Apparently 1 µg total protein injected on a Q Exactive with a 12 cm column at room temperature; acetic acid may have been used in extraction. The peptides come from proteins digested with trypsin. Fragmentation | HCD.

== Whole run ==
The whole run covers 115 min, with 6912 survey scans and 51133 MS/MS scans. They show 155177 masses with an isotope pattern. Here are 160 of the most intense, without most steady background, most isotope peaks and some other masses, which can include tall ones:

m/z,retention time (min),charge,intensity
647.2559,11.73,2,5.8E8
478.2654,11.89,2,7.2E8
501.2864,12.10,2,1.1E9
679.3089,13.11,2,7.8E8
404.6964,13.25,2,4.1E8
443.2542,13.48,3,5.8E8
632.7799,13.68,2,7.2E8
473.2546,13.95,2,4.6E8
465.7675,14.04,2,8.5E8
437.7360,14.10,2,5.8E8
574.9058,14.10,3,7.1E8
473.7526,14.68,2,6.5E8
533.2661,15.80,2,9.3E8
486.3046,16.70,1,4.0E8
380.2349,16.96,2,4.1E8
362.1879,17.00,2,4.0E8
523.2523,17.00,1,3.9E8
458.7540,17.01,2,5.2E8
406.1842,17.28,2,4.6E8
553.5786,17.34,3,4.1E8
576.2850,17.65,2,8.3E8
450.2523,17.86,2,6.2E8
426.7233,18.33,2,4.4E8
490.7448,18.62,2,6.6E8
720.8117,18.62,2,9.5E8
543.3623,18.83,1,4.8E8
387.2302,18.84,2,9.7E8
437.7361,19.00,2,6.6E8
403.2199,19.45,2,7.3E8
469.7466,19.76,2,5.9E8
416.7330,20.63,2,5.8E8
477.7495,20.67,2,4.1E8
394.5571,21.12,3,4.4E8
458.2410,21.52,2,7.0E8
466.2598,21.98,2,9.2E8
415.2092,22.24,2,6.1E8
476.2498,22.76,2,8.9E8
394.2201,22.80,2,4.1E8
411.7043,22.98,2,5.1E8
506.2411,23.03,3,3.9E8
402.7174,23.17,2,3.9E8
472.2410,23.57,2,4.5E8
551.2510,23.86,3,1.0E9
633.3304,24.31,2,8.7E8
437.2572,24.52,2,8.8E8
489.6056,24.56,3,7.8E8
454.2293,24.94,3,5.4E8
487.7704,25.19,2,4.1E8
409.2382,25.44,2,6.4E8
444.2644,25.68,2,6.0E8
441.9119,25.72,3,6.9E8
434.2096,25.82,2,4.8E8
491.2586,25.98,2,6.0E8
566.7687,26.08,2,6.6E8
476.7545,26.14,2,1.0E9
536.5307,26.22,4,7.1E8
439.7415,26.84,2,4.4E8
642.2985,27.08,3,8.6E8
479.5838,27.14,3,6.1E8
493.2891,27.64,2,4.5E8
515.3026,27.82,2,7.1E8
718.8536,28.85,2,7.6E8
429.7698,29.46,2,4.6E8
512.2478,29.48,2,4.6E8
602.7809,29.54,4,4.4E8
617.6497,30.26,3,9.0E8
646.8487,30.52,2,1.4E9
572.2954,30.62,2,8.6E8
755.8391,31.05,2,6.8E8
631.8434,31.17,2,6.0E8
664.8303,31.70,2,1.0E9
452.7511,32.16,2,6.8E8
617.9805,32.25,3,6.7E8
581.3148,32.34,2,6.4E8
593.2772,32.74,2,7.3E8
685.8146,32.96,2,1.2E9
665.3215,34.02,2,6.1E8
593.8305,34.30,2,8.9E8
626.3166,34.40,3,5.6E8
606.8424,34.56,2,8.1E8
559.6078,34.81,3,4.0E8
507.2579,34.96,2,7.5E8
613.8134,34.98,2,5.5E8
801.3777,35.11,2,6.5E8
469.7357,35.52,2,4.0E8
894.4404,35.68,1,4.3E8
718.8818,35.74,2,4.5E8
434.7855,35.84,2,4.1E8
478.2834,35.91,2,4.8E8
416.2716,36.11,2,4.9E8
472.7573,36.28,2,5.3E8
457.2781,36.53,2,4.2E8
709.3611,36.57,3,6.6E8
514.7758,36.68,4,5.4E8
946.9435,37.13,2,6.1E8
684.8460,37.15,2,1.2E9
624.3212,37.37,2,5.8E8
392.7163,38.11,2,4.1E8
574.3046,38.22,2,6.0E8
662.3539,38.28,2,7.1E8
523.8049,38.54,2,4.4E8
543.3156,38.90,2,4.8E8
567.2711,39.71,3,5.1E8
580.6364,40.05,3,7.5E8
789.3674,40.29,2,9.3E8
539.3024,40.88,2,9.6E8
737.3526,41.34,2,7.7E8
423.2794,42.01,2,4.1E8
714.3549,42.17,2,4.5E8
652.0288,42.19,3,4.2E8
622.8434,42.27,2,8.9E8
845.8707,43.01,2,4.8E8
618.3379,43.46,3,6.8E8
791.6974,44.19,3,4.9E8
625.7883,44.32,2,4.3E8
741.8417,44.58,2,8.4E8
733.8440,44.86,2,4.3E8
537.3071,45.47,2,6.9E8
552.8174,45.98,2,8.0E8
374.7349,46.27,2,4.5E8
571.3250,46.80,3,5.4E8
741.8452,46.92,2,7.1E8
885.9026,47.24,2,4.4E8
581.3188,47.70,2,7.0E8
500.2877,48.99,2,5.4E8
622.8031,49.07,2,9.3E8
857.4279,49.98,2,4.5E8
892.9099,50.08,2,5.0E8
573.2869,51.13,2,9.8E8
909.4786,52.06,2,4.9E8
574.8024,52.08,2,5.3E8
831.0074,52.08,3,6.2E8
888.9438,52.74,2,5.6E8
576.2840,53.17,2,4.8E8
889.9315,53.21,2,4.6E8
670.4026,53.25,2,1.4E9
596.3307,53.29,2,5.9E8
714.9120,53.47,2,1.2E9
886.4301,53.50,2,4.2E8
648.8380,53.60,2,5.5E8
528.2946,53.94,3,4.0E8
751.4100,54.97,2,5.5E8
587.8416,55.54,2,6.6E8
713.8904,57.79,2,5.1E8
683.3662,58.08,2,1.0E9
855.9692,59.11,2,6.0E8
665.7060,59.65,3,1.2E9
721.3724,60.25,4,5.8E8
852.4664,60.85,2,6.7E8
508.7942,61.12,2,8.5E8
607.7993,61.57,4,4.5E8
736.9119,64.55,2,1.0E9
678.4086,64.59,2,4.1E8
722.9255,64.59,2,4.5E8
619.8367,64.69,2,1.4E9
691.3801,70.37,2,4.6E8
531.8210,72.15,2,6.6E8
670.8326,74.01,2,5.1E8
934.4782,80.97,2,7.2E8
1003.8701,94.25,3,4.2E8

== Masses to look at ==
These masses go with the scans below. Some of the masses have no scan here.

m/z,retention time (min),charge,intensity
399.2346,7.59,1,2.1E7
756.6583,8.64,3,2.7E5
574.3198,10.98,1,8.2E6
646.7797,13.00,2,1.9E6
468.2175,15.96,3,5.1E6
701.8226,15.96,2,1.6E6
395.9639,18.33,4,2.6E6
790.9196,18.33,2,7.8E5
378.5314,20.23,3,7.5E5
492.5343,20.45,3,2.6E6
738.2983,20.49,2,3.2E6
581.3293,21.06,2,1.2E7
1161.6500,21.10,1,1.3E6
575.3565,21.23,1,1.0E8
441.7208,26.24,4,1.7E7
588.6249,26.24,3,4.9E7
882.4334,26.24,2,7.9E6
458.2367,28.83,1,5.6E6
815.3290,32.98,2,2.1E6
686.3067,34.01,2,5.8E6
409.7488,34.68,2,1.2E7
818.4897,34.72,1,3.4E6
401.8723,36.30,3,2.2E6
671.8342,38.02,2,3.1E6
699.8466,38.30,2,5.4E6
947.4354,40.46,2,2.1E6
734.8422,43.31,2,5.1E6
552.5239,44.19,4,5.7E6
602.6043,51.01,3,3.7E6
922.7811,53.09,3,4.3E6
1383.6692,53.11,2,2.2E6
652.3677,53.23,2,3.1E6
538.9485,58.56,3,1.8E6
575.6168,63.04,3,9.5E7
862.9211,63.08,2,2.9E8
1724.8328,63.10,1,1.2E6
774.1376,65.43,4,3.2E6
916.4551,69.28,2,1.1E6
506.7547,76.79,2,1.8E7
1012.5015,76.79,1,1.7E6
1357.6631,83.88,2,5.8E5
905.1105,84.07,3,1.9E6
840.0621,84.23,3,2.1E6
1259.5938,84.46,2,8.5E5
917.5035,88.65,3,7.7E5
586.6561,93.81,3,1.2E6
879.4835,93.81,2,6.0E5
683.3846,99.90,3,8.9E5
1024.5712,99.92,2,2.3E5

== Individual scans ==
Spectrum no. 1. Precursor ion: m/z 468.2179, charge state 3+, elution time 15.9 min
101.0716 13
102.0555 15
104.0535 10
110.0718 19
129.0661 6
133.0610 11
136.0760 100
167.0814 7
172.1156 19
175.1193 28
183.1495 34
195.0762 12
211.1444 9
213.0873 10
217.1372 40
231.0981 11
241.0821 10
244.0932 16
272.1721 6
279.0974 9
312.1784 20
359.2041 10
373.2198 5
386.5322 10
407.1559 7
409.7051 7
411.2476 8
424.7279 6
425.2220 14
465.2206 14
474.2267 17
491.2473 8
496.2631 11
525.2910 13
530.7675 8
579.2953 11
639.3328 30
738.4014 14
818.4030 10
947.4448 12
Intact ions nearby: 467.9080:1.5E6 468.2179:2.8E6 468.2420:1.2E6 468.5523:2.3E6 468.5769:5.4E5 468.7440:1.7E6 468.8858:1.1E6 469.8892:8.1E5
Matches:
#1 EEYDQVNNVHR - 99%
Annotated peaks:
y1: 175.1193
y2: 312.1784
y3: 411.2476
y4: 525.2910
y5: 639.3328
y6: 738.4014
y8++: 491.2473
y7-NH3++: 425.2220
b2-H2O: 241.0821
a1: 102.0555
a2: 231.0981
DQ internal: 244.0932
YD internal: 279.0974
YDQ internal: 407.1559
NNVH internal: 465.2206
immonium Q: 101.0716
immonium H: 110.0718
immonium Y: 136.0760
Probable co-eluting peptide: MIPIEGAGHHSPR, 3+, precursor 467.91. Ions: y2 272.1721, y3 359.2041, y4 496.2631, y8 818.4030, y9 947.4448

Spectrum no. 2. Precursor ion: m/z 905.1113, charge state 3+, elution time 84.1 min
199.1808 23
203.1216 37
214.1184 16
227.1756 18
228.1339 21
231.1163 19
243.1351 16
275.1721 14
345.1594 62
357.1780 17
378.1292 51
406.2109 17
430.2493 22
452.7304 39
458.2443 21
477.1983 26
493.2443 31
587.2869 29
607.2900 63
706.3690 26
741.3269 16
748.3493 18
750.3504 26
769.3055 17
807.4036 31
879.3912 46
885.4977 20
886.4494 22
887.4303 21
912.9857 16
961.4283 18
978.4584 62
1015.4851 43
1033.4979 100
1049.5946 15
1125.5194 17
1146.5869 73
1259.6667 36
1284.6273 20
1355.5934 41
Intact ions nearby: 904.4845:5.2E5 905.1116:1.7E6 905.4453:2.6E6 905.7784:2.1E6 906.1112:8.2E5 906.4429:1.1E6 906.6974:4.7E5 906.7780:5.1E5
Matches:
#1 MVNIEYEVFDDVLIEPTVNSMQK - 99%
Annotated peaks:
y2: 275.1721
y3: 406.2109
y4: 493.2443
y5: 607.2900
y7: 807.4036
y8++: 452.7304
y9: 1033.4979
y10: 1146.5869
y11: 1259.6667
b2: 231.1163
b3: 345.1594
b4: 458.2443
b5: 587.2869
b6: 750.3504
b7: 879.3912
b8: 978.4584
b9: 1125.5194
b11: 1355.5934
y8-H2O: 886.4494
y8-NH3: 887.4303
y9-H2O: 1015.4851
b8-NH3: 961.4283
a2: 203.1216
a4: 430.2493
LI-CO internal: 199.1808
VN internal: 214.1184
LI internal: 227.1756
NI internal: 228.1339
IE internal: 243.1351
NIE internal: 357.1780
FDD internal: 378.1292
VFDD internal: 477.1983

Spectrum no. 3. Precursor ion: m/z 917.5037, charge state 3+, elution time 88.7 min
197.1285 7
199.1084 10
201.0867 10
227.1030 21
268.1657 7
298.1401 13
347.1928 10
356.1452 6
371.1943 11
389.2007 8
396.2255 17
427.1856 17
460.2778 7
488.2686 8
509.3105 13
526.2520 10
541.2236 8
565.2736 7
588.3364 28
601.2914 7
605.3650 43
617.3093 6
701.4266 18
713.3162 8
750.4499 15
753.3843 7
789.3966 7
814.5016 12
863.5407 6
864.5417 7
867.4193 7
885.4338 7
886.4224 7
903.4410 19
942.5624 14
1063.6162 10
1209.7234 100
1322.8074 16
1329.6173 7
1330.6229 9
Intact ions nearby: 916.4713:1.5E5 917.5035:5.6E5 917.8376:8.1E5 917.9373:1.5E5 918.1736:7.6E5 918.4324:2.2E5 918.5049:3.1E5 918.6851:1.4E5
Matches:
#1 VSTTVETANPEAEVLPGLQLLGAIAEK - 99%
Annotated peaks:
y3: 347.1928
y4: 460.2778
y6: 588.3364
y7: 701.4266
y8: 814.5016
y9: 942.5624
y12: 1209.7234
y12++: 605.3650
y13: 1322.8074
b4: 389.2007
b5: 488.2686
b6: 617.3093
b8: 789.3966
b9: 903.4410
b13: 1329.6173
b4-H2O: 371.1943
b9-H2O: 885.4338
b9-NH3: 886.4224
PE-CO internal: 199.1084
EA internal: 201.0867
PE internal: 227.1030
LPG internal: 268.1657
PEA internal: 298.1401
PGLQ internal: 396.2255
PEAE internal: 427.1856
PGLQL internal: 509.3105
PEAEV internal: 526.2520
b13 isotope: 1330.6229

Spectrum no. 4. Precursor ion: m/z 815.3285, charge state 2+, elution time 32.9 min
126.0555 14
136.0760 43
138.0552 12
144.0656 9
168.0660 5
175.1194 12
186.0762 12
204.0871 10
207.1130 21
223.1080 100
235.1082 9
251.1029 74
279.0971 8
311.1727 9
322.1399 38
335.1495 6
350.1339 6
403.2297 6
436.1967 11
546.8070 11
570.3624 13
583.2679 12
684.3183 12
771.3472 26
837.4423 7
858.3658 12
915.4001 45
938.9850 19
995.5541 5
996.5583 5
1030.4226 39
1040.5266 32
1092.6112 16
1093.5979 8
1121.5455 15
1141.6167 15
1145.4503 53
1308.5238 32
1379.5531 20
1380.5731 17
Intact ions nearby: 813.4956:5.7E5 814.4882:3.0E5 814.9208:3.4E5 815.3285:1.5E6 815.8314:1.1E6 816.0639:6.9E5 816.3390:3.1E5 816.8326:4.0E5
Matches:
#1 SYAYDDGSSTFTC(+57.02)R - 99%
Annotated peaks:
y1: 175.1194
y2: 335.1495
y3: 436.1967
y4: 583.2679
y5: 684.3183
y6: 771.3472
y8: 915.4001
y9: 1030.4226
y10: 1145.4503
y11: 1308.5238
y12: 1379.5531
b2: 251.1029
b3: 322.1399
a2: 223.1080
YA-CO internal: 207.1130
YA internal: 235.1082
YD internal: 279.0971
AYD internal: 350.1339
immonium Y: 136.0760

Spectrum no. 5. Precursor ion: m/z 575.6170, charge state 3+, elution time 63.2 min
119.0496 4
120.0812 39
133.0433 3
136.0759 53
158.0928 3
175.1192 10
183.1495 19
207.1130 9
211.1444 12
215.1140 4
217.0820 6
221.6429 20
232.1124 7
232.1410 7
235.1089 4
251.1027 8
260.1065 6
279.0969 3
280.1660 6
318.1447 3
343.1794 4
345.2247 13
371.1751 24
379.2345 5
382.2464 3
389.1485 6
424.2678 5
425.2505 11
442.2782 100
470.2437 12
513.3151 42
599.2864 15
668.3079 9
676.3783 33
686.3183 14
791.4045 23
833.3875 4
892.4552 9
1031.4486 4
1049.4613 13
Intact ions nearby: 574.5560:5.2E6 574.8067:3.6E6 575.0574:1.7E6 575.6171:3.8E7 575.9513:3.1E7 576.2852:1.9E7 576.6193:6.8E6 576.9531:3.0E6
Matches:
#1 PLC(+57.02)VESFTDYAPLGR - 99%
Annotated peaks:
y1: 175.1192
y2: 232.1410
y3: 345.2247
y4: 442.2782
y4++: 221.6429
y5: 513.3151
y6: 676.3783
y7: 791.4045
y8: 892.4552
b2: 211.1444
b3: 371.1751
b4: 470.2437
b5: 599.2864
b6: 686.3183
b7: 833.3875
b9: 1049.4613
y1-NH3: 158.0928
y2-NH3: 215.1140
y4-H2O: 424.2678
y4-NH3: 425.2505
b6-H2O: 668.3079
b9-H2O: 1031.4486
a2: 183.1495
a3: 343.1794
SF-CO internal: 207.1130
ES internal: 217.0820
C(+57.02)V-CO internal: 232.1124
SF internal: 235.1089
DY-CO internal: 251.1027
C(+57.02)V internal: 260.1065
DY internal: 279.0969
C(+57.02)VE internal: 389.1485
immonium F: 120.0812
immonium C(cam): 133.0433
immonium Y: 136.0759

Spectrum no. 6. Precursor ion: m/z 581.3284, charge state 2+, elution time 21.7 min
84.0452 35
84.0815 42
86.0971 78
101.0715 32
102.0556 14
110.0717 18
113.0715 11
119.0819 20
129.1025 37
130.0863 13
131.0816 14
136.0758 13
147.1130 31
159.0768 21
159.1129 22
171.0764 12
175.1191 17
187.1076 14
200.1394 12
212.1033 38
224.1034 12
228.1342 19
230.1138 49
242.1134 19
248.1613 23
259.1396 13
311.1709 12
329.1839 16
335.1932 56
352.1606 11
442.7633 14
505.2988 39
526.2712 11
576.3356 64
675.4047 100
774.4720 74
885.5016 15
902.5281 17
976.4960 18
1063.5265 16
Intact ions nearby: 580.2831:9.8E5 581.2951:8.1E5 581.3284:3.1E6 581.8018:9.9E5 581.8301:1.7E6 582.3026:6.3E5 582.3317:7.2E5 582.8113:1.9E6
Matches:
#1 ASTQVVAGISTK - 99%
Annotated peaks:
y1: 147.1130
y2: 248.1613
y3: 335.1932
y5: 505.2988
y6: 576.3356
y7: 675.4047
y8: 774.4720
y9: 902.5281
b2: 159.0768
y1-H2O: 129.1025
y1-NH3: 130.0863
y9-NH3: 885.5016
y9-H2O++: 442.7633
b3-H2O: 242.1134
a2: 131.0816
QV-CO internal: 200.1394
TQ-H2O internal: 212.1033
QV internal: 228.1342
TQ internal: 230.1138
TQV-H2O internal: 311.1709
TQV internal: 329.1839
immonium Q-NH3: 84.0452
immonium K-NH3: 84.0815
immonium L/I: 86.0971
immonium Q: 101.0715

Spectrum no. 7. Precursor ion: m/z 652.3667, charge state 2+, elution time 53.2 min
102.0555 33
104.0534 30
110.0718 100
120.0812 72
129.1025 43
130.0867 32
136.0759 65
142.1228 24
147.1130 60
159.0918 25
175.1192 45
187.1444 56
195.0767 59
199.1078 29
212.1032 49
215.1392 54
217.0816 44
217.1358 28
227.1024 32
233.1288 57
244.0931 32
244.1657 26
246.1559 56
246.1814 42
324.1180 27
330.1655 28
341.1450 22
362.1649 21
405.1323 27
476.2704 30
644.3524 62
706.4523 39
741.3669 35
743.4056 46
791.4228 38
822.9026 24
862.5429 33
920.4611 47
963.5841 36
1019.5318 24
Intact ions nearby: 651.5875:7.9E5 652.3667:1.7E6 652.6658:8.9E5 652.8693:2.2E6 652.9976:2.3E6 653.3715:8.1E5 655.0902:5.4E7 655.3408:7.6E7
Matches:
#1 NPETGVFTLVVK - 99%
Annotated peaks:
y1: 147.1130
y2: 246.1814
y6: 706.4523
y8: 862.5429
y9: 963.5841
b2: 212.1032
b3: 341.1450
y1-H2O: 129.1025
y1-NH3: 130.0867
b2-NH3: 195.0767
b3-NH3: 324.1180
immonium E: 102.0555
immonium F: 120.0812

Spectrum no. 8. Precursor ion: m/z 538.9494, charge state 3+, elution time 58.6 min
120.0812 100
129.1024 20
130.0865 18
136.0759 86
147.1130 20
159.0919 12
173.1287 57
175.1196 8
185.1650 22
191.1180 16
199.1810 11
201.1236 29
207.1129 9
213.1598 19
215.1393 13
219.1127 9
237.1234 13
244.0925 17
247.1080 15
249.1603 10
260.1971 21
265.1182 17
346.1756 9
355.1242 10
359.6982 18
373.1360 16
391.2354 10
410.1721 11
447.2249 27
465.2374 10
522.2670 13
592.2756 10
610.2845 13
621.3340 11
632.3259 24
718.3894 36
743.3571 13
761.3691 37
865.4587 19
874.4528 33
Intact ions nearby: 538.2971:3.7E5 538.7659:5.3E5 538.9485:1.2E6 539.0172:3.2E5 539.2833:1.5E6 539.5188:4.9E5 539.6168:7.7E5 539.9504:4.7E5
Matches:
#1 TVYTYILENEELK - 99%
Annotated peaks:
y1: 147.1130
y2: 260.1971
y5: 632.3259
y6: 761.3691
y7: 874.4528
b2: 201.1236
b4: 465.2374
y1-H2O: 129.1024
y1-NH3: 130.0865
y6-H2O: 743.3571
b3-H2O: 346.1756
b4-H2O: 447.2249
b5-H2O: 610.2845
a2: 173.1287
YT-CO internal: 237.1234
EN internal: 244.0925
YT-H2O internal: 247.1080
YT internal: 265.1182
ENE-H2O internal: 355.1242
ENE internal: 373.1360
immonium Y: 136.0759

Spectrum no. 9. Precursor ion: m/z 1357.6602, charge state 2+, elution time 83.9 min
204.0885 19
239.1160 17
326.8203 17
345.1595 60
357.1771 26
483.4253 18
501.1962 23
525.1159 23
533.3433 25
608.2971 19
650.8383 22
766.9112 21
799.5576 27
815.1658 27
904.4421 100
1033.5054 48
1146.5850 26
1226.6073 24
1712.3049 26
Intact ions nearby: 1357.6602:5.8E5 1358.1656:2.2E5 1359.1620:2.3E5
Matches:
#1 MVNIEYEVFDDVLIEPTVNSMQK picked at isotope +1 - 60%
Annotated peaks:
y8: 904.4421
y9: 1033.5054
y10: 1146.5850
b3: 345.1595
NIE internal: 357.1771

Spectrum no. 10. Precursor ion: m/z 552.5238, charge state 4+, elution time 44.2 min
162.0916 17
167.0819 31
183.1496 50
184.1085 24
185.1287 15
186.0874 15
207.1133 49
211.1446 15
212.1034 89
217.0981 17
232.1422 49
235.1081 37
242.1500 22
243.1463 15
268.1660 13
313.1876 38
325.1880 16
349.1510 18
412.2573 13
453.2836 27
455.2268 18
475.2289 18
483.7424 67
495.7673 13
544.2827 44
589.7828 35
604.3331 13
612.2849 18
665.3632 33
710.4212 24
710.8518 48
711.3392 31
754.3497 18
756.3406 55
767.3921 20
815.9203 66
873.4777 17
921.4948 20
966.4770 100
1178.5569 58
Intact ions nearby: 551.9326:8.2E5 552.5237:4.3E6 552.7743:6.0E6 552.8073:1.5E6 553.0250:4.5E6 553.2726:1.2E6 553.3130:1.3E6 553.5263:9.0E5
Matches:
#1 FSMPNPIGGKPDPLGSHQDGR - 99%
Annotated peaks:
y2: 232.1422
y4: 475.2289
y5: 612.2849
y7: 756.3406
y9: 966.4770
y9++: 483.7424
y11: 1178.5569
y11++: 589.7828
y13+++: 455.2268
y14++: 710.8518
y15++: 767.3921
y16++: 815.9203
y16+++: 544.2827
b2: 235.1081
b2-H2O: 217.0981
a2: 207.1133
PI-CO internal: 183.1496
PN-CO internal: 184.1085
PI internal: 211.1446
PN internal: 212.1034
GGK internal: 243.1463
PIG internal: 268.1660
NPI internal: 325.1880
PIGGK internal: 453.2836

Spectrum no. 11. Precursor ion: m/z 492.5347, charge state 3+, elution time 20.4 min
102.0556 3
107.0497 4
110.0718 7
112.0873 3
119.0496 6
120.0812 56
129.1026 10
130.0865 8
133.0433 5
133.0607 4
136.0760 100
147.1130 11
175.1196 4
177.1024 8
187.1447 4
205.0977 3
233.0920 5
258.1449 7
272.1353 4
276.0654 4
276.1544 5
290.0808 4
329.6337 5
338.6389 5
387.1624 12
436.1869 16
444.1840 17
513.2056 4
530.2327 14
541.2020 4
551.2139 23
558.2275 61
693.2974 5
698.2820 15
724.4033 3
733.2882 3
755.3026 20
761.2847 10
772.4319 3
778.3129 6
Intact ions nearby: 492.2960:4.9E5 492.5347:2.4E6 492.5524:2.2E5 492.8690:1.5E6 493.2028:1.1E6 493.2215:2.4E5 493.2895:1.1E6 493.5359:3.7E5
Matches:
#1 RDDGNYGFDC(+57.02)EK - 99%
Annotated peaks:
y1: 147.1130
y2: 276.1544
y3: 436.1869
y4: 551.2139
y5: 698.2820
y6: 755.3026
b2: 272.1353
b3: 387.1624
b4: 444.1840
b5: 558.2275
b7: 778.3129
y1-H2O: 129.1026
y1-NH3: 130.0865
y2-H2O: 258.1449
b5-NH3: 541.2020
b7-NH3: 761.2847
a5: 530.2327
GF-CO internal: 177.1024
GF internal: 205.0977
DC(+57.02) internal: 276.0654
C(+57.02)E internal: 290.0808
immonium E: 102.0556
immonium R-NH3: 112.0873
immonium F: 120.0812
immonium C(cam): 133.0433
immonium Y: 136.0760

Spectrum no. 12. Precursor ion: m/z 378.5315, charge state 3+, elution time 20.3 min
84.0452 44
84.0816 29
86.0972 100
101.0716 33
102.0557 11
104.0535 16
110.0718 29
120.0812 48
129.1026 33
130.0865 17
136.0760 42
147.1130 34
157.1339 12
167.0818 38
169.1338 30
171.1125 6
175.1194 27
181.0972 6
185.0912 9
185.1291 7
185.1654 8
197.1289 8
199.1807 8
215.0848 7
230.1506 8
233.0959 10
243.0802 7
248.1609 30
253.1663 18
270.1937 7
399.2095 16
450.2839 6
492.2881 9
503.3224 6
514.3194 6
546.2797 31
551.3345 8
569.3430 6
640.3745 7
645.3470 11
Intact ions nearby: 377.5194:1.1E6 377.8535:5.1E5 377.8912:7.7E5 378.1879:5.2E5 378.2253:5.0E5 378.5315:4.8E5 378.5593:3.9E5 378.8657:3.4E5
Matches:
#1 AHGMAYAALTK - 90%
Annotated peaks:
y1: 147.1130
y2: 248.1609
y5: 503.3224
y1-H2O: 129.1026
y1-NH3: 130.0865
y2-H2O: 230.1506
immonium K-NH3: 84.0816
immonium L/I: 86.0972
immonium M: 104.0535
immonium H: 110.0718
immonium Y: 136.0760

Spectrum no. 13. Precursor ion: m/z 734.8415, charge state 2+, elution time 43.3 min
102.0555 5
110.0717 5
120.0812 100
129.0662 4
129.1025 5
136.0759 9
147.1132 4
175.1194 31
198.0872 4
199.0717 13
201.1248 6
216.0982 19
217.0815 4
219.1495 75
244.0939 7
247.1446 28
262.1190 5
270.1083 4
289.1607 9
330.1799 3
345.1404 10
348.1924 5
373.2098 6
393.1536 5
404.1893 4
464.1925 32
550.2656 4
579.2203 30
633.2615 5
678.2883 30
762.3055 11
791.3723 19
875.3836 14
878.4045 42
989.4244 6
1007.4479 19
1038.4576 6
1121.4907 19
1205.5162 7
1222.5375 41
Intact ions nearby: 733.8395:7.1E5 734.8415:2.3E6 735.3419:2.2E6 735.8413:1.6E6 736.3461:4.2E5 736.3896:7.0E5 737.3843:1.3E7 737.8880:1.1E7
Matches:
#1 FVTNESLVDACDR - 99%
Annotated peaks:
y1: 175.1194
y3: 393.1536
y4: 464.1925
y5: 579.2203
y6: 678.2883
y7: 791.3723
y8: 878.4045
y9: 1007.4479
y10: 1121.4907
y11: 1222.5375
b2: 247.1446
b3: 348.1924
y11-NH3: 1205.5162
b3-H2O: 330.1799
a2: 219.1495
TN-H2O internal: 198.0872
ES-H2O internal: 199.0717
VT internal: 201.1248
TN internal: 216.0982
ES internal: 217.0815
NE internal: 244.0939
TNE internal: 345.1404
immonium E: 102.0555
immonium F: 120.0812

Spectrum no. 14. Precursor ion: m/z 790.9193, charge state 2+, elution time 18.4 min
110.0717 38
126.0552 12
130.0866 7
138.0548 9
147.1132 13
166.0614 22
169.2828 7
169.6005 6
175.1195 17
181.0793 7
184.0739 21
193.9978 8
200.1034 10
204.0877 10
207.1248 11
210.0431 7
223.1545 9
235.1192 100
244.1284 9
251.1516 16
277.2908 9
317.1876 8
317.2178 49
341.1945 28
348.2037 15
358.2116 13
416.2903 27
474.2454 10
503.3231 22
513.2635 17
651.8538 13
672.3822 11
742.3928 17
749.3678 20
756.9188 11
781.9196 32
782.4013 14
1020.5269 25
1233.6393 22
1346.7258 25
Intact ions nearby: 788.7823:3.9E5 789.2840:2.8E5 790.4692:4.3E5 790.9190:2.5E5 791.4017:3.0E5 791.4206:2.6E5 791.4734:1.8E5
Matches:
#1 PHLNVGTIGHVDHGK - 99%
Annotated peaks:
y1: 147.1132
y3: 341.1945
y7: 749.3678
y10: 1020.5269
y12: 1233.6393
y13: 1346.7258
y14++: 742.3928
b2: 235.1192
b3: 348.2037
y1-NH3: 130.0866
a2: 207.1248
precursor-H2O++: 781.9196
precursor-NH3++: 782.4013
HL-CO internal: 223.1545
HL internal: 251.1516
immonium H: 110.0717

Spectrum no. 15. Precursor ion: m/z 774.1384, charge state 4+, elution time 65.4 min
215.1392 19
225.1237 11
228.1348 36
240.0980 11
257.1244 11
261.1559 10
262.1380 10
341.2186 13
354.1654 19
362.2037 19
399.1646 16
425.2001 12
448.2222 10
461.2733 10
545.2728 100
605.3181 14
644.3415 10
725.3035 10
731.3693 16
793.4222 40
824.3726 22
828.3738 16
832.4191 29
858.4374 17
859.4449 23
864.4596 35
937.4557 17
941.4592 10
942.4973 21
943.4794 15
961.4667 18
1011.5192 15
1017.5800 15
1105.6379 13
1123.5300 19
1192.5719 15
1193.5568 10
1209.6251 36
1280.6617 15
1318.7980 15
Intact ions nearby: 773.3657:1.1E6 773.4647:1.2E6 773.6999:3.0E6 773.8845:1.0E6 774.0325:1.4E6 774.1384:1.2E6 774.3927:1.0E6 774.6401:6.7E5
Matches:
#1 EIEAEQQLSSDNLQGAVAPTFAGFQVTNK picked at isotope +1 - 90%
Annotated peaks:
y2: 261.1559
y3: 362.2037
y4: 461.2733
y7: 793.4222
y8: 864.4596
y9: 1011.5192
y11: 1209.6251
y11++: 605.3181
y12: 1280.6617
b7: 828.3738
b8: 941.4592
b2-H2O: 225.1237
b3-H2O: 354.1654
b4-H2O: 425.2001
a2: 215.1392
GAV internal: 228.1348
QGA internal: 257.1244

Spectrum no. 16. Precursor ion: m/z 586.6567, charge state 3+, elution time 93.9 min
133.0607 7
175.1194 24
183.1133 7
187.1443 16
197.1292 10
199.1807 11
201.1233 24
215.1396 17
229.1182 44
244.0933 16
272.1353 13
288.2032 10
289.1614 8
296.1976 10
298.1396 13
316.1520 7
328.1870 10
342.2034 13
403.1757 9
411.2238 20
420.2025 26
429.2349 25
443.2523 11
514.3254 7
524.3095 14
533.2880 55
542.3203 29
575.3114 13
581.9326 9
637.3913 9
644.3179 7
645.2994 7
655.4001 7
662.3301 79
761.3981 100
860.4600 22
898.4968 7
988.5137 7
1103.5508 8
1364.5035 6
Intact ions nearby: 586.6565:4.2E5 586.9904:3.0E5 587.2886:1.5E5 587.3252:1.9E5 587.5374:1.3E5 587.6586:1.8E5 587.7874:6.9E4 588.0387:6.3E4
Matches:
#1 IDVTLLDQVVEIMNR - 99%
Annotated peaks:
y1: 175.1194
y2: 289.1614
y3: 420.2025
y4: 533.2880
y5: 662.3301
y6: 761.3981
y7: 860.4600
y9: 1103.5508
b2: 229.1182
b3: 328.1870
b4: 429.2349
b5: 542.3203
b6: 655.4001
b8: 898.4968
y2-NH3: 272.1353
y3-NH3: 403.1757
y5-H2O: 644.3179
y5-NH3: 645.2994
b4-H2O: 411.2238
b5-H2O: 524.3095
b6-H2O: 637.3913
a2: 201.1233
a5: 514.3254
TL-CO internal: 187.1443
TL-H2O internal: 197.1292
TL internal: 215.1396
DQ internal: 244.0933
DVT-H2O internal: 298.1396
DVT internal: 316.1520
LLD internal: 342.2034
TLLD internal: 443.2523

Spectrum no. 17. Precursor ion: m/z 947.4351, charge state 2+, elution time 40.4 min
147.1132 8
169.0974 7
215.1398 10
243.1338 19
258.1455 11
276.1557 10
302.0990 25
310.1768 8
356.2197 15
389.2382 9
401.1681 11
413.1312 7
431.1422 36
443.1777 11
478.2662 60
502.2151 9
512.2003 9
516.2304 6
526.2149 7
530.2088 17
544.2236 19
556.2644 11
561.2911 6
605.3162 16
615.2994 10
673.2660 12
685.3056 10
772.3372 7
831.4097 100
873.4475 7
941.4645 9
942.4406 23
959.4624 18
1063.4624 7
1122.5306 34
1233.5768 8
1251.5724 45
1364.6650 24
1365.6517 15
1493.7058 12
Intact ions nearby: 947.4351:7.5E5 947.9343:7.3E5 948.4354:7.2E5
Matches:
#1 VN(+0.98)GEEIEYQPESEIEK - 98%
Annotated peaks:
y1: 147.1132
y2: 276.1557
y3: 389.2382
y5: 605.3162
y7: 831.4097
y8: 959.4624
y9: 1122.5306
y10: 1251.5724
y11: 1364.6650
y12: 1493.7058
b4: 401.1681
b5: 530.2088
b7: 772.3372
b9: 1063.4624
y2-H2O: 258.1455
y8-H2O: 941.4645
y8-NH3: 942.4406
y10-H2O: 1233.5768
b5-H2O: 512.2003
a5: 502.2151
EI-CO internal: 215.1398
EI internal: 243.1338
N(+0.98)GE internal: 302.0990
N(+0.98)GEE internal: 431.1422
PESE internal: 443.1777
PESEI internal: 556.2644
PESEIE internal: 685.3056

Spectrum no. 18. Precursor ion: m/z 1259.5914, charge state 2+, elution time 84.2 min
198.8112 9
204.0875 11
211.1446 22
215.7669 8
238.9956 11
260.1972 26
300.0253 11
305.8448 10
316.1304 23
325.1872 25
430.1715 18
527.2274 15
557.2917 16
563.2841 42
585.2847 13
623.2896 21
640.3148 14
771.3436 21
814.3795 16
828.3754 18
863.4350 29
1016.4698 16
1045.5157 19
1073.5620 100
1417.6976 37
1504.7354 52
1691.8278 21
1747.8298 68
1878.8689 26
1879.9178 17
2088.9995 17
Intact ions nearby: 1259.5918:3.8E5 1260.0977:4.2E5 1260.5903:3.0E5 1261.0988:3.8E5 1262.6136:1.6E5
Matches:
#1 WENPLMGWSGTADPLSNVGMDLK - 99%
Annotated peaks:
y2: 260.1972
y5: 563.2841
y8: 863.4350
y10: 1073.5620
y14: 1417.6976
y15: 1504.7354
y17: 1747.8298
y18: 1878.8689
y20: 2088.9995
b2: 316.1304
b3: 430.1715
b4: 527.2274
b5: 640.3148
b6: 771.3436
b7: 828.3754
b5-NH3: 623.2896
PL internal: 211.1446
NPL internal: 325.1872
PLMGW internal: 585.2847

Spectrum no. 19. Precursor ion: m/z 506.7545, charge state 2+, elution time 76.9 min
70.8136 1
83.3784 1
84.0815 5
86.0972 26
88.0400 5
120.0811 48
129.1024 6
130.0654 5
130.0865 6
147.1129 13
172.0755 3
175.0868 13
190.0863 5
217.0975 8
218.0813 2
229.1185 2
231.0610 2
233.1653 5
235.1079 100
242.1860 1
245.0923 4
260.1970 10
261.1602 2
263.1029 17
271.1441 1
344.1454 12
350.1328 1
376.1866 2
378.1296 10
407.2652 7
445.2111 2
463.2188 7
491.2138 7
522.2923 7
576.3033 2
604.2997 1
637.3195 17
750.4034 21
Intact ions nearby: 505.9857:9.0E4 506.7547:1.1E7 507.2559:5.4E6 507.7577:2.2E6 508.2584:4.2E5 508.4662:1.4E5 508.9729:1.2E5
Matches:
#1 DFLDDFLK - 99%
Annotated peaks:
y1: 147.1129
y2: 260.1970
y3: 407.2652
y4: 522.2923
y5: 637.3195
y6: 750.4034
b2: 263.1029
b3: 376.1866
b4: 491.2138
y1-H2O: 129.1024
y1-NH3: 130.0865
y2-H2O: 242.1860
b2-H2O: 245.0923
a1: 88.0400
a2: 235.1079
a4: 463.2188
LD internal: 229.1185
DD internal: 231.0610
FL-CO internal: 233.1653
FL internal: 261.1602
LDD internal: 344.1454
DDF internal: 378.1296
immonium K-NH3: 84.0815
immonium L/I: 86.0972
immonium F: 120.0811

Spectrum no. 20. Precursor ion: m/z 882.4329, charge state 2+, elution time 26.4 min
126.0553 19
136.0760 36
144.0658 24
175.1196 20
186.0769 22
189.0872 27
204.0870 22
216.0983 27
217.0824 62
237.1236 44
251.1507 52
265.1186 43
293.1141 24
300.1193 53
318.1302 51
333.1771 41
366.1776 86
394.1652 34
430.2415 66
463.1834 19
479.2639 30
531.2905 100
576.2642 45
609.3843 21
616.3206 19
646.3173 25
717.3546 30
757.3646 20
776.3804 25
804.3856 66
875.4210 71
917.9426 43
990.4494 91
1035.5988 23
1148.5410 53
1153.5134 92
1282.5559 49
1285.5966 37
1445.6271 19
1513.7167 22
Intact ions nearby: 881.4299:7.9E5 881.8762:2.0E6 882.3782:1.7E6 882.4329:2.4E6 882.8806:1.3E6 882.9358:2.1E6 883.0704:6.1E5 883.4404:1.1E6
Matches:
#1 LHDLHGDSITVGADGEK - 90%
Annotated peaks:
y3: 333.1771
y6: 576.2642
y8: 776.3804
y12: 1148.5410
y13: 1285.5966
y15: 1513.7167
y15++: 757.3646
b2: 251.1507
b3: 366.1776
b4: 479.2639
b5: 616.3206
Probable co-eluting peptide: SETYEYDASADTPASR, 2+, precursor 881.88. Ions: y1 175.1196, b2 217.0824, b3 318.1302, y4 430.2415, y5 531.2905, y6 646.3173, y7 717.3546, y8 804.3856, y9 875.4210, y10 990.4494, y11 1153.5134, y12 1282.5559, y13 1445.6271

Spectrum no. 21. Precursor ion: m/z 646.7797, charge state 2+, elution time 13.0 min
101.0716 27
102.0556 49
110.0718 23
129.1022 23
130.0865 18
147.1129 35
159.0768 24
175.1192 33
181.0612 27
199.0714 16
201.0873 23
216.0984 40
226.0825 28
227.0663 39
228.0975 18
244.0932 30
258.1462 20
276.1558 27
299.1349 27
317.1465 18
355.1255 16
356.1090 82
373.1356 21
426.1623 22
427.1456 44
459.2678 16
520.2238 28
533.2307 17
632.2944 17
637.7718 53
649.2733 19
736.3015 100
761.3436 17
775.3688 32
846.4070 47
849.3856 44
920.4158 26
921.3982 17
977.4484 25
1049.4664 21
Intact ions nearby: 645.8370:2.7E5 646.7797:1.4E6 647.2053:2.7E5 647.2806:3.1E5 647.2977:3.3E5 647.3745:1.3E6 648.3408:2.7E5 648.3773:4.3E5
Matches:
#1 QDEALSEDEEK - 99%
Annotated peaks:
y1: 147.1129
y2: 276.1558
y4: 520.2238
y5: 649.2733
y6: 736.3015
y7: 849.3856
y8: 920.4158
y9: 1049.4664
b2: 244.0932
b3: 373.1356
y1-H2O: 129.1022
y1-NH3: 130.0865
y2-H2O: 258.1462
b2-H2O: 226.0825
b2-NH3: 227.0663
b3-H2O: 355.1255
b3-NH3: 356.1090
b4-H2O: 426.1623
b4-NH3: 427.1456
a1: 101.0716
a2: 216.0984
precursor-H2O++: 637.7718
EA internal: 201.0873
immonium E: 102.0556

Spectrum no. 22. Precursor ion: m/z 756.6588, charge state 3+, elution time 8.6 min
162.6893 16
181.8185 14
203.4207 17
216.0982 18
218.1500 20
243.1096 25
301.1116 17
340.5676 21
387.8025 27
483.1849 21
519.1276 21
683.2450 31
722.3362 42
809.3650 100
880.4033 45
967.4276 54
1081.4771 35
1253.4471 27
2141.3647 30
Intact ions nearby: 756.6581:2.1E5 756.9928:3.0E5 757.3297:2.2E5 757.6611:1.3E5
Matches:
#1 ANGTEQADGQGASNSASSQSSDAK - 90%
Annotated peaks:
y2: 218.1500
y7: 722.3362
y8: 809.3650
y9: 880.4033
y10: 967.4276
y11: 1081.4771
b3: 243.1096
SQ internal: 216.0982

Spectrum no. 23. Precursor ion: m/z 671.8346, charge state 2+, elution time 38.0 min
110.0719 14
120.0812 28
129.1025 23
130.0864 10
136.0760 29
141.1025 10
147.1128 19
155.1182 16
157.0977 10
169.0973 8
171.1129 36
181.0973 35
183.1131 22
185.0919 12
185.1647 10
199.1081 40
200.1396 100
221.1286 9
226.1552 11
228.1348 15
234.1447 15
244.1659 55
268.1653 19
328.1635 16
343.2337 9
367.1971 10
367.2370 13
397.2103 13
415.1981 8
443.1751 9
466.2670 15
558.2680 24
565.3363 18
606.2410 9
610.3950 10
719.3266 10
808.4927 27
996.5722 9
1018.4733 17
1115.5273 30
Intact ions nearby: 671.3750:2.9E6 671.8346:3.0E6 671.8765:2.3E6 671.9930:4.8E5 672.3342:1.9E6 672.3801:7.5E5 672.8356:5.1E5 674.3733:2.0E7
Matches:
#1 NLPSEEYLYSK - 99%
Annotated peaks:
y1: 147.1128
y2: 234.1447
y3: 397.2103
y8: 1018.4733
y9: 1115.5273
y9++: 558.2680
b2: 228.1348
y1-H2O: 129.1025
y1-NH3: 130.0864
a2: 200.1396
PSEE internal: 443.1751
PSEEY internal: 606.2410
PSEEYL internal: 719.3266
immonium Y: 136.0760

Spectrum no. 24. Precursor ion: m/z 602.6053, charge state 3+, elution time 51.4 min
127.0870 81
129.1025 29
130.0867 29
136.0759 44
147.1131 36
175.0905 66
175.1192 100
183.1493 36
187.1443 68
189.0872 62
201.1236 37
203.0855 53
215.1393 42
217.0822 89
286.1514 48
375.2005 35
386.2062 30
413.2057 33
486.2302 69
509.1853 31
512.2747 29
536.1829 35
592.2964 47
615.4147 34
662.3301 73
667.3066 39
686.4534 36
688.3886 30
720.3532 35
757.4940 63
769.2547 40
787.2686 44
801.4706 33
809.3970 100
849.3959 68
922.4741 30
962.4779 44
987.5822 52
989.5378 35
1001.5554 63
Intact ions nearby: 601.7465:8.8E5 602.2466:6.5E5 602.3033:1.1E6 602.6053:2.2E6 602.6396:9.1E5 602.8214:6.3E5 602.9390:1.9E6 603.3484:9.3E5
Matches:
#1 SC(+57.02)HDESAPLFC(+57.02)DLVR - 90%
Annotated peaks:
y1: 175.1192
y5: 662.3301
y6: 809.3970
y7: 922.4741
b7: 787.2686
b7-H2O: 769.2547
Probable co-eluting peptide: SEITVNAQLEQSTEQK, 3+, precursor 602.30. Ions: y1 147.1131, b2 217.0822, y5 592.2964, y6 720.3532, y7 849.3959, y8 962.4779

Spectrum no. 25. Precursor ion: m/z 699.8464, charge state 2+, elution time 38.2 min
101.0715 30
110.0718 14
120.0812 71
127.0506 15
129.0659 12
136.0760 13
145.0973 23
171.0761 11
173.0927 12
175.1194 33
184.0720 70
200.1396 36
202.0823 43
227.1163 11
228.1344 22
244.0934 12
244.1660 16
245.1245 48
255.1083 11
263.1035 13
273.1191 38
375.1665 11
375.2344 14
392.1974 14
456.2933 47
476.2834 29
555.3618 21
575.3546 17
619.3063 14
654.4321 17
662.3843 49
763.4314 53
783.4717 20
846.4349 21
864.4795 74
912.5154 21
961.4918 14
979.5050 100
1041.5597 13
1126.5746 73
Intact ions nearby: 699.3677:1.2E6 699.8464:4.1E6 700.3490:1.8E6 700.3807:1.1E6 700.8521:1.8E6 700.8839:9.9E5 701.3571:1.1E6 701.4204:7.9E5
Matches:
#1 GSGAFDTTSVTSIR - 99%
Annotated peaks:
y1: 175.1194
y3: 375.2344
y4: 476.2834
y5: 575.3546
y6: 662.3843
y7: 763.4314
y8: 864.4795
y9: 979.5050
y10: 1126.5746
b3: 202.0823
b4: 273.1191
y9-H2O: 961.4918
y12-NH3++: 619.3063
b2-H2O: 127.0506
b3-H2O: 184.0720
b4-H2O: 255.1083
a4: 245.1245
GA-CO internal: 101.0715
GA internal: 129.0659
FD internal: 263.1035
immonium F: 120.0812

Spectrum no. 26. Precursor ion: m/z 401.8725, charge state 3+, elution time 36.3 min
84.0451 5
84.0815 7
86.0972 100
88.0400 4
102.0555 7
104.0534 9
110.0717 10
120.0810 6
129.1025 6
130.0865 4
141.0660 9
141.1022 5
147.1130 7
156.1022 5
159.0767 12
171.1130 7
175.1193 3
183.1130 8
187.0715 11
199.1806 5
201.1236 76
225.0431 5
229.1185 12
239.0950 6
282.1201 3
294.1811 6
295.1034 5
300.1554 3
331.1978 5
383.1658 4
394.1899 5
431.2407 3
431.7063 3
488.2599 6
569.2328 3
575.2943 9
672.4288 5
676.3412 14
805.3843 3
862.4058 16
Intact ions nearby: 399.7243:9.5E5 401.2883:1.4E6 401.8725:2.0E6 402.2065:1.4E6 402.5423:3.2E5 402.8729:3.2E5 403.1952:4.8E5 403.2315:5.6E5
Matches:
#1 DLIGETSGHFK - 99%
Annotated peaks:
y1: 147.1130
y2: 294.1811
y3: 431.2407
y4: 488.2599
y5: 575.2943
y6: 676.3412
y7: 805.3843
y8: 862.4058
y8++: 431.7063
b2: 229.1185
y1-H2O: 129.1025
y1-NH3: 130.0865
y7-H2O++: 394.1899
a1: 88.0400
a2: 201.1236
GE-CO internal: 159.0767
IG internal: 171.1130
GE internal: 187.0715
SGH internal: 282.1201
IGE internal: 300.1554
TSGH internal: 383.1658
immonium E-H2O: 84.0451
immonium K-NH3: 84.0815
immonium L/I: 86.0972
immonium E: 102.0555
immonium H: 110.0717
immonium F: 120.0810

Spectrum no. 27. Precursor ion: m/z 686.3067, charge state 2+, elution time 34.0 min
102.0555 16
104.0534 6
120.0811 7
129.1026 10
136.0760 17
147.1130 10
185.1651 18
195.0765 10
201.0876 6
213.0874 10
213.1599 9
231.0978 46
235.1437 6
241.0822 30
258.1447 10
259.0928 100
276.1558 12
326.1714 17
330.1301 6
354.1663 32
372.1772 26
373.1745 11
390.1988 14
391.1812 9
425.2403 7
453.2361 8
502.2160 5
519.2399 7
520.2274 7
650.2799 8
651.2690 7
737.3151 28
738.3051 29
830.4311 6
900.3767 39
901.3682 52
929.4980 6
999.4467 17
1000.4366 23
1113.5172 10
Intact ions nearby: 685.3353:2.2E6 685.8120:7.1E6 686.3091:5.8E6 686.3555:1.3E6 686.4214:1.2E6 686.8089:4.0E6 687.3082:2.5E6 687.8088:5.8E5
Matches:
#1 EEIVYSMEN(+0.98)EK - 80%
Annotated peaks:
y1: 147.1130
y2: 276.1558
y3: 391.1812
y4: 520.2274
y5: 651.2690
y6: 738.3051
y7: 901.3682
y8: 1000.4366
y9: 1113.5172
b2: 259.0928
b3: 372.1772
y1-H2O: 129.1026
y2-H2O: 258.1447
y3-H2O: 373.1745
y4-H2O: 502.2160
b2-H2O: 241.0822
b3-H2O: 354.1663
b4-H2O: 453.2361
a1: 102.0555
a2: 231.0978
IV-CO internal: 185.1651
IV internal: 213.1599
immonium M: 104.0534
immonium Y: 136.0760

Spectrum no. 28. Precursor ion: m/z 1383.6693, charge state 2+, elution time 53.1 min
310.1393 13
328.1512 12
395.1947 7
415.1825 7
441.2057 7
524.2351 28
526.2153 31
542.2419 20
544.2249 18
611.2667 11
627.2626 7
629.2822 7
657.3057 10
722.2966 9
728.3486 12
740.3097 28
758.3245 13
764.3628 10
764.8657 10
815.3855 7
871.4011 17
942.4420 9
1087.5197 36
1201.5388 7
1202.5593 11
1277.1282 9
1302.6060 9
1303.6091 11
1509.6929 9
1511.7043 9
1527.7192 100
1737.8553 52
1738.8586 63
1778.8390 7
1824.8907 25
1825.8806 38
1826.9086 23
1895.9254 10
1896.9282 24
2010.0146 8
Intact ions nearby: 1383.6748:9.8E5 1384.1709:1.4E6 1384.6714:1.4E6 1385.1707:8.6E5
Matches:
#1 (+42.01)-ATPTESELASPIPQTNPGSYEELHR - 90%
Annotated peaks:
y9: 1087.5197
y11: 1302.6060
y13: 1527.7192
y13++: 764.3628
y15: 1737.8553
y16: 1824.8907
y17: 1895.9254
b5: 542.2419
b6: 629.2822
b7: 758.3245
b8: 871.4011
b9: 942.4420
b4-H2O: 395.1947
b5-H2O: 524.2351
b6-H2O: 611.2667
b7-H2O: 740.3097
PTE-H2O internal: 310.1393
PTE internal: 328.1512
PTES internal: 415.1825
PTESE internal: 544.2249
PTESEL internal: 657.3057
y13++ isotope: 764.8657
y11 isotope: 1303.6091
y15 isotope: 1738.8586
y16 isotope: 1825.8806

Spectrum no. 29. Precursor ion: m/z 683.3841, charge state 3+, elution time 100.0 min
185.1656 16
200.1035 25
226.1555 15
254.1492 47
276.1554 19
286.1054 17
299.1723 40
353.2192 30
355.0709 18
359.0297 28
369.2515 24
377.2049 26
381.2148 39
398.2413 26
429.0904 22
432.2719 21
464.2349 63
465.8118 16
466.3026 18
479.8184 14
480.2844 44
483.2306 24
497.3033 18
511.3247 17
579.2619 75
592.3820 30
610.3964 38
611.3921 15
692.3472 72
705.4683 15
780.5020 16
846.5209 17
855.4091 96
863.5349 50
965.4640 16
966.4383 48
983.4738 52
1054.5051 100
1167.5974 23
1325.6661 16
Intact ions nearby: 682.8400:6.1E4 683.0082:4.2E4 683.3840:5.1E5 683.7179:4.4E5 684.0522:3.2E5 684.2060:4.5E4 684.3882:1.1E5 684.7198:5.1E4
Matches:
#1 QGLVVLLGTLAQYIDSTEK - 99%
Annotated peaks:
y2: 276.1554
y3: 377.2049
y4: 464.2349
y5: 579.2619
y6: 692.3472
y7: 855.4091
y8: 983.4738
y9: 1054.5051
y10: 1167.5974
y12: 1325.6661
b3: 299.1723
b4: 398.2413
b5: 497.3033
b6: 610.3964
b8: 780.5020
y8-H2O: 965.4640
y8-NH3: 966.4383
y8-H2O++: 483.2306
b4-NH3: 381.2148
b5-NH3: 480.2844
b6-H2O: 592.3820
b7-H2O: 705.4683
b9-H2O: 863.5349
AQ internal: 200.1035
GLVV internal: 369.2515

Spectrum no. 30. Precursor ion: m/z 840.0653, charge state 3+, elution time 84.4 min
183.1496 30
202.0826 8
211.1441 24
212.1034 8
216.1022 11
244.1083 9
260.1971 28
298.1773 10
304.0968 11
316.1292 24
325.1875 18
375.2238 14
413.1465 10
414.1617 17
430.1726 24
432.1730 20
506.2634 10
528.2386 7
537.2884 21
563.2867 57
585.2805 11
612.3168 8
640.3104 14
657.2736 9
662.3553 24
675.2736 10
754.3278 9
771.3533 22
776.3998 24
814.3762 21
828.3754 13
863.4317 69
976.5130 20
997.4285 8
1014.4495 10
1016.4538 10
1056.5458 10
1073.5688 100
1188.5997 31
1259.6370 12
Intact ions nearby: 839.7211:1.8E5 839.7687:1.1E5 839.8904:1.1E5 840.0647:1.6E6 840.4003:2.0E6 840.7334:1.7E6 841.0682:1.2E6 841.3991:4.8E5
Same neutral mass as scan 18, at another charge and at about the same time. The peaks in common include scan 18's b3, b5, b6, b7, y2, y5, y8 and y10.
Matches:
#1 WENPLMGWSGTADPLSNVGMDLK - 99%
Annotated peaks:
y2: 260.1971
y3: 375.2238
y4: 506.2634
y5: 563.2867
y6: 662.3553
y7: 776.3998
y8: 863.4317
y9: 976.5130
y10: 1073.5688
y10++: 537.2884
y11: 1188.5997
y12: 1259.6370
b2: 316.1292
b3: 430.1726
b5: 640.3104
b6: 771.3533
b7: 828.3754
b8: 1014.4495
y10-NH3: 1056.5458
b3-NH3: 413.1465
b6-NH3: 754.3278
b8-NH3: 997.4285
a5: 612.3168
PL-CO internal: 183.1496
SN internal: 202.0826
PL internal: 211.1441
NP internal: 212.1034
GW internal: 244.1083
PLS internal: 298.1773
GMD internal: 304.0968
NPL internal: 325.1875

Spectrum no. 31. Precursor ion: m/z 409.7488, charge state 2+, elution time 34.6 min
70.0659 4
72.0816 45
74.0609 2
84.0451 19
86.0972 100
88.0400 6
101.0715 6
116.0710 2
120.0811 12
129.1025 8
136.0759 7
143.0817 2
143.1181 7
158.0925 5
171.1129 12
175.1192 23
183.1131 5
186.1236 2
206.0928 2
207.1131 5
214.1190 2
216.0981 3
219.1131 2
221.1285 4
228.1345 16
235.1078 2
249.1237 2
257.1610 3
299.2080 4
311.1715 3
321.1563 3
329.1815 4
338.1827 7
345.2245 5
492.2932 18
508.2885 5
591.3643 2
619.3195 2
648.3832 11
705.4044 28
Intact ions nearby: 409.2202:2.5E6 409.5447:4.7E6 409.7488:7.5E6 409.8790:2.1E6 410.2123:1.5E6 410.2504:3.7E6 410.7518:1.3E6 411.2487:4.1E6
Matches:
#1 LGGVFAVR - 90%
Annotated peaks:
y1: 175.1192
y3: 345.2245
y4: 492.2932
y5: 591.3643
y6: 648.3832
y7: 705.4044
b2: 171.1129
b3: 228.1345
y1-NH3: 158.0925
y2-NH3: 257.1610
a2: 143.1181
GGV internal: 214.1190
FA internal: 219.1131
immonium V: 72.0816
immonium L/I: 86.0972
immonium F: 120.0811

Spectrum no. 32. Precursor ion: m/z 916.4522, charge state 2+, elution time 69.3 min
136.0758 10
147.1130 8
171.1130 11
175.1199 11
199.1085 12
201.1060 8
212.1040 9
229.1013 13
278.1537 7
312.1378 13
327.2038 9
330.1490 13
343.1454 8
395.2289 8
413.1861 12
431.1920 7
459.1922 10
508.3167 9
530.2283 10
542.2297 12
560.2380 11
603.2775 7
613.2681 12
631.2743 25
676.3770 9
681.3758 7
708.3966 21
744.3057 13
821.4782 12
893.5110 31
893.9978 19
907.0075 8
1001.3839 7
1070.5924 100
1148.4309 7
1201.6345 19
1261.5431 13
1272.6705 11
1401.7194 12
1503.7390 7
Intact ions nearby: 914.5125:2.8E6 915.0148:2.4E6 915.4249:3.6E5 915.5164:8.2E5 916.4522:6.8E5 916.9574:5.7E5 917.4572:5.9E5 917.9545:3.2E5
Matches:
#1 TPMTEAMPPTVLAEICK - 99%
Annotated peaks:
y1: 147.1130
y6: 676.3770
y10: 1070.5924
y11: 1201.6345
y12: 1272.6705
y13: 1401.7194
b2: 199.1085
b3: 330.1490
b4: 431.1920
b5: 560.2380
b6: 631.2743
b3-H2O: 312.1378
b4-H2O: 413.1861
b5-H2O: 542.2297
b6-H2O: 613.2681
b7-H2O: 744.3057
a2: 171.1130
a6: 603.2775
PM-CO internal: 201.1060
PM internal: 229.1013
PPTV internal: 395.2289
PMTE internal: 459.1922
PPTVL internal: 508.3167
PMTEA internal: 530.2283

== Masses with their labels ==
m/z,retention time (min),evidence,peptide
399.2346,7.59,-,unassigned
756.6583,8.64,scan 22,ANGTEQADGQGASNSASSQSSDAK
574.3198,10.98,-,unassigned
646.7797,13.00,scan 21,QDEALSEDEEK
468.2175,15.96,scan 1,EEYDQVNNVHR
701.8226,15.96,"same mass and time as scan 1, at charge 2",EEYDQVNNVHR
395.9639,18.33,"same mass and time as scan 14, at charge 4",PHLNVGTIGHVDHGK
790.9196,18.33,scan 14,PHLNVGTIGHVDHGK
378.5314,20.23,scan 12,AHGMAYAALTK
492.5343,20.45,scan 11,RDDGNYGFDC(+57.02)EK
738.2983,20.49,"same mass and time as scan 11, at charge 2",RDDGNYGFDC(+57.02)EK
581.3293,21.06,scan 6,ASTQVVAGISTK
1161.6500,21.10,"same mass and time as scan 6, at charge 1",ASTQVVAGISTK
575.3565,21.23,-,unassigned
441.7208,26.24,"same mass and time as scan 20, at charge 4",LHDLHGDSITVGADGEK
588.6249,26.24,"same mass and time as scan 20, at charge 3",LHDLHGDSITVGADGEK
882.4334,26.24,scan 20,LHDLHGDSITVGADGEK
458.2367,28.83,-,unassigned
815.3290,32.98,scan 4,SYAYDDGSSTFTC(+57.02)R
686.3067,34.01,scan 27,EEIVYSMEN(+0.98)EK (uncertain)
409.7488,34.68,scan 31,LGGVFAVR
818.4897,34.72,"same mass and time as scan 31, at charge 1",LGGVFAVR
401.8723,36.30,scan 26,DLIGETSGHFK
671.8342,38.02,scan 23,NLPSEEYLYSK
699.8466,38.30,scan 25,GSGAFDTTSVTSIR
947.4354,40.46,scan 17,VN(+0.98)GEEIEYQPESEIEK
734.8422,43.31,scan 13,FVTNESLVDACDR
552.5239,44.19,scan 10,FSMPNPIGGKPDPLGSHQDGR
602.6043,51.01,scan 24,SC(+57.02)HDESAPLFC(+57.02)DLVR
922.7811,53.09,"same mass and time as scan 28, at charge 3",(+42.01)-ATPTESELASPIPQTNPGSYEELHR
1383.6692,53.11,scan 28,(+42.01)-ATPTESELASPIPQTNPGSYEELHR
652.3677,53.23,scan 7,NPETGVFTLVVK
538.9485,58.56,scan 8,TVYTYILENEELK
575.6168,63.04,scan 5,PLC(+57.02)VESFTDYAPLGR
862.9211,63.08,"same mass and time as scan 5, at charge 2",PLC(+57.02)VESFTDYAPLGR
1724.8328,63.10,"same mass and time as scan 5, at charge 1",PLC(+57.02)VESFTDYAPLGR
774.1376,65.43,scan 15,EIEAEQQLSSDNLQGAVAPTFAGFQVTNK picked at isotope +1
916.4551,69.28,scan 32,TPMTEAMPPTVLAEICK
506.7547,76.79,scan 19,DFLDDFLK
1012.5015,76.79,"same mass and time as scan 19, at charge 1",DFLDDFLK
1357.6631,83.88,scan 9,MVNIEYEVFDDVLIEPTVNSMQK picked at isotope +1 (uncertain)
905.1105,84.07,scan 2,MVNIEYEVFDDVLIEPTVNSMQK
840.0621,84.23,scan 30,WENPLMGWSGTADPLSNVGMDLK
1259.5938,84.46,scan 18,WENPLMGWSGTADPLSNVGMDLK
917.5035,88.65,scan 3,VSTTVETANPEAEVLPGLQLLGAIAEK
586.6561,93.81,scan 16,IDVTLLDQVVEIMNR
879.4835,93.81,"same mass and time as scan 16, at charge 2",IDVTLLDQVVEIMNR
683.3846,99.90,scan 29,QGLVVLLGTLAQYIDSTEK
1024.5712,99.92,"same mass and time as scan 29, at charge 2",QGLVVLLGTLAQYIDSTEK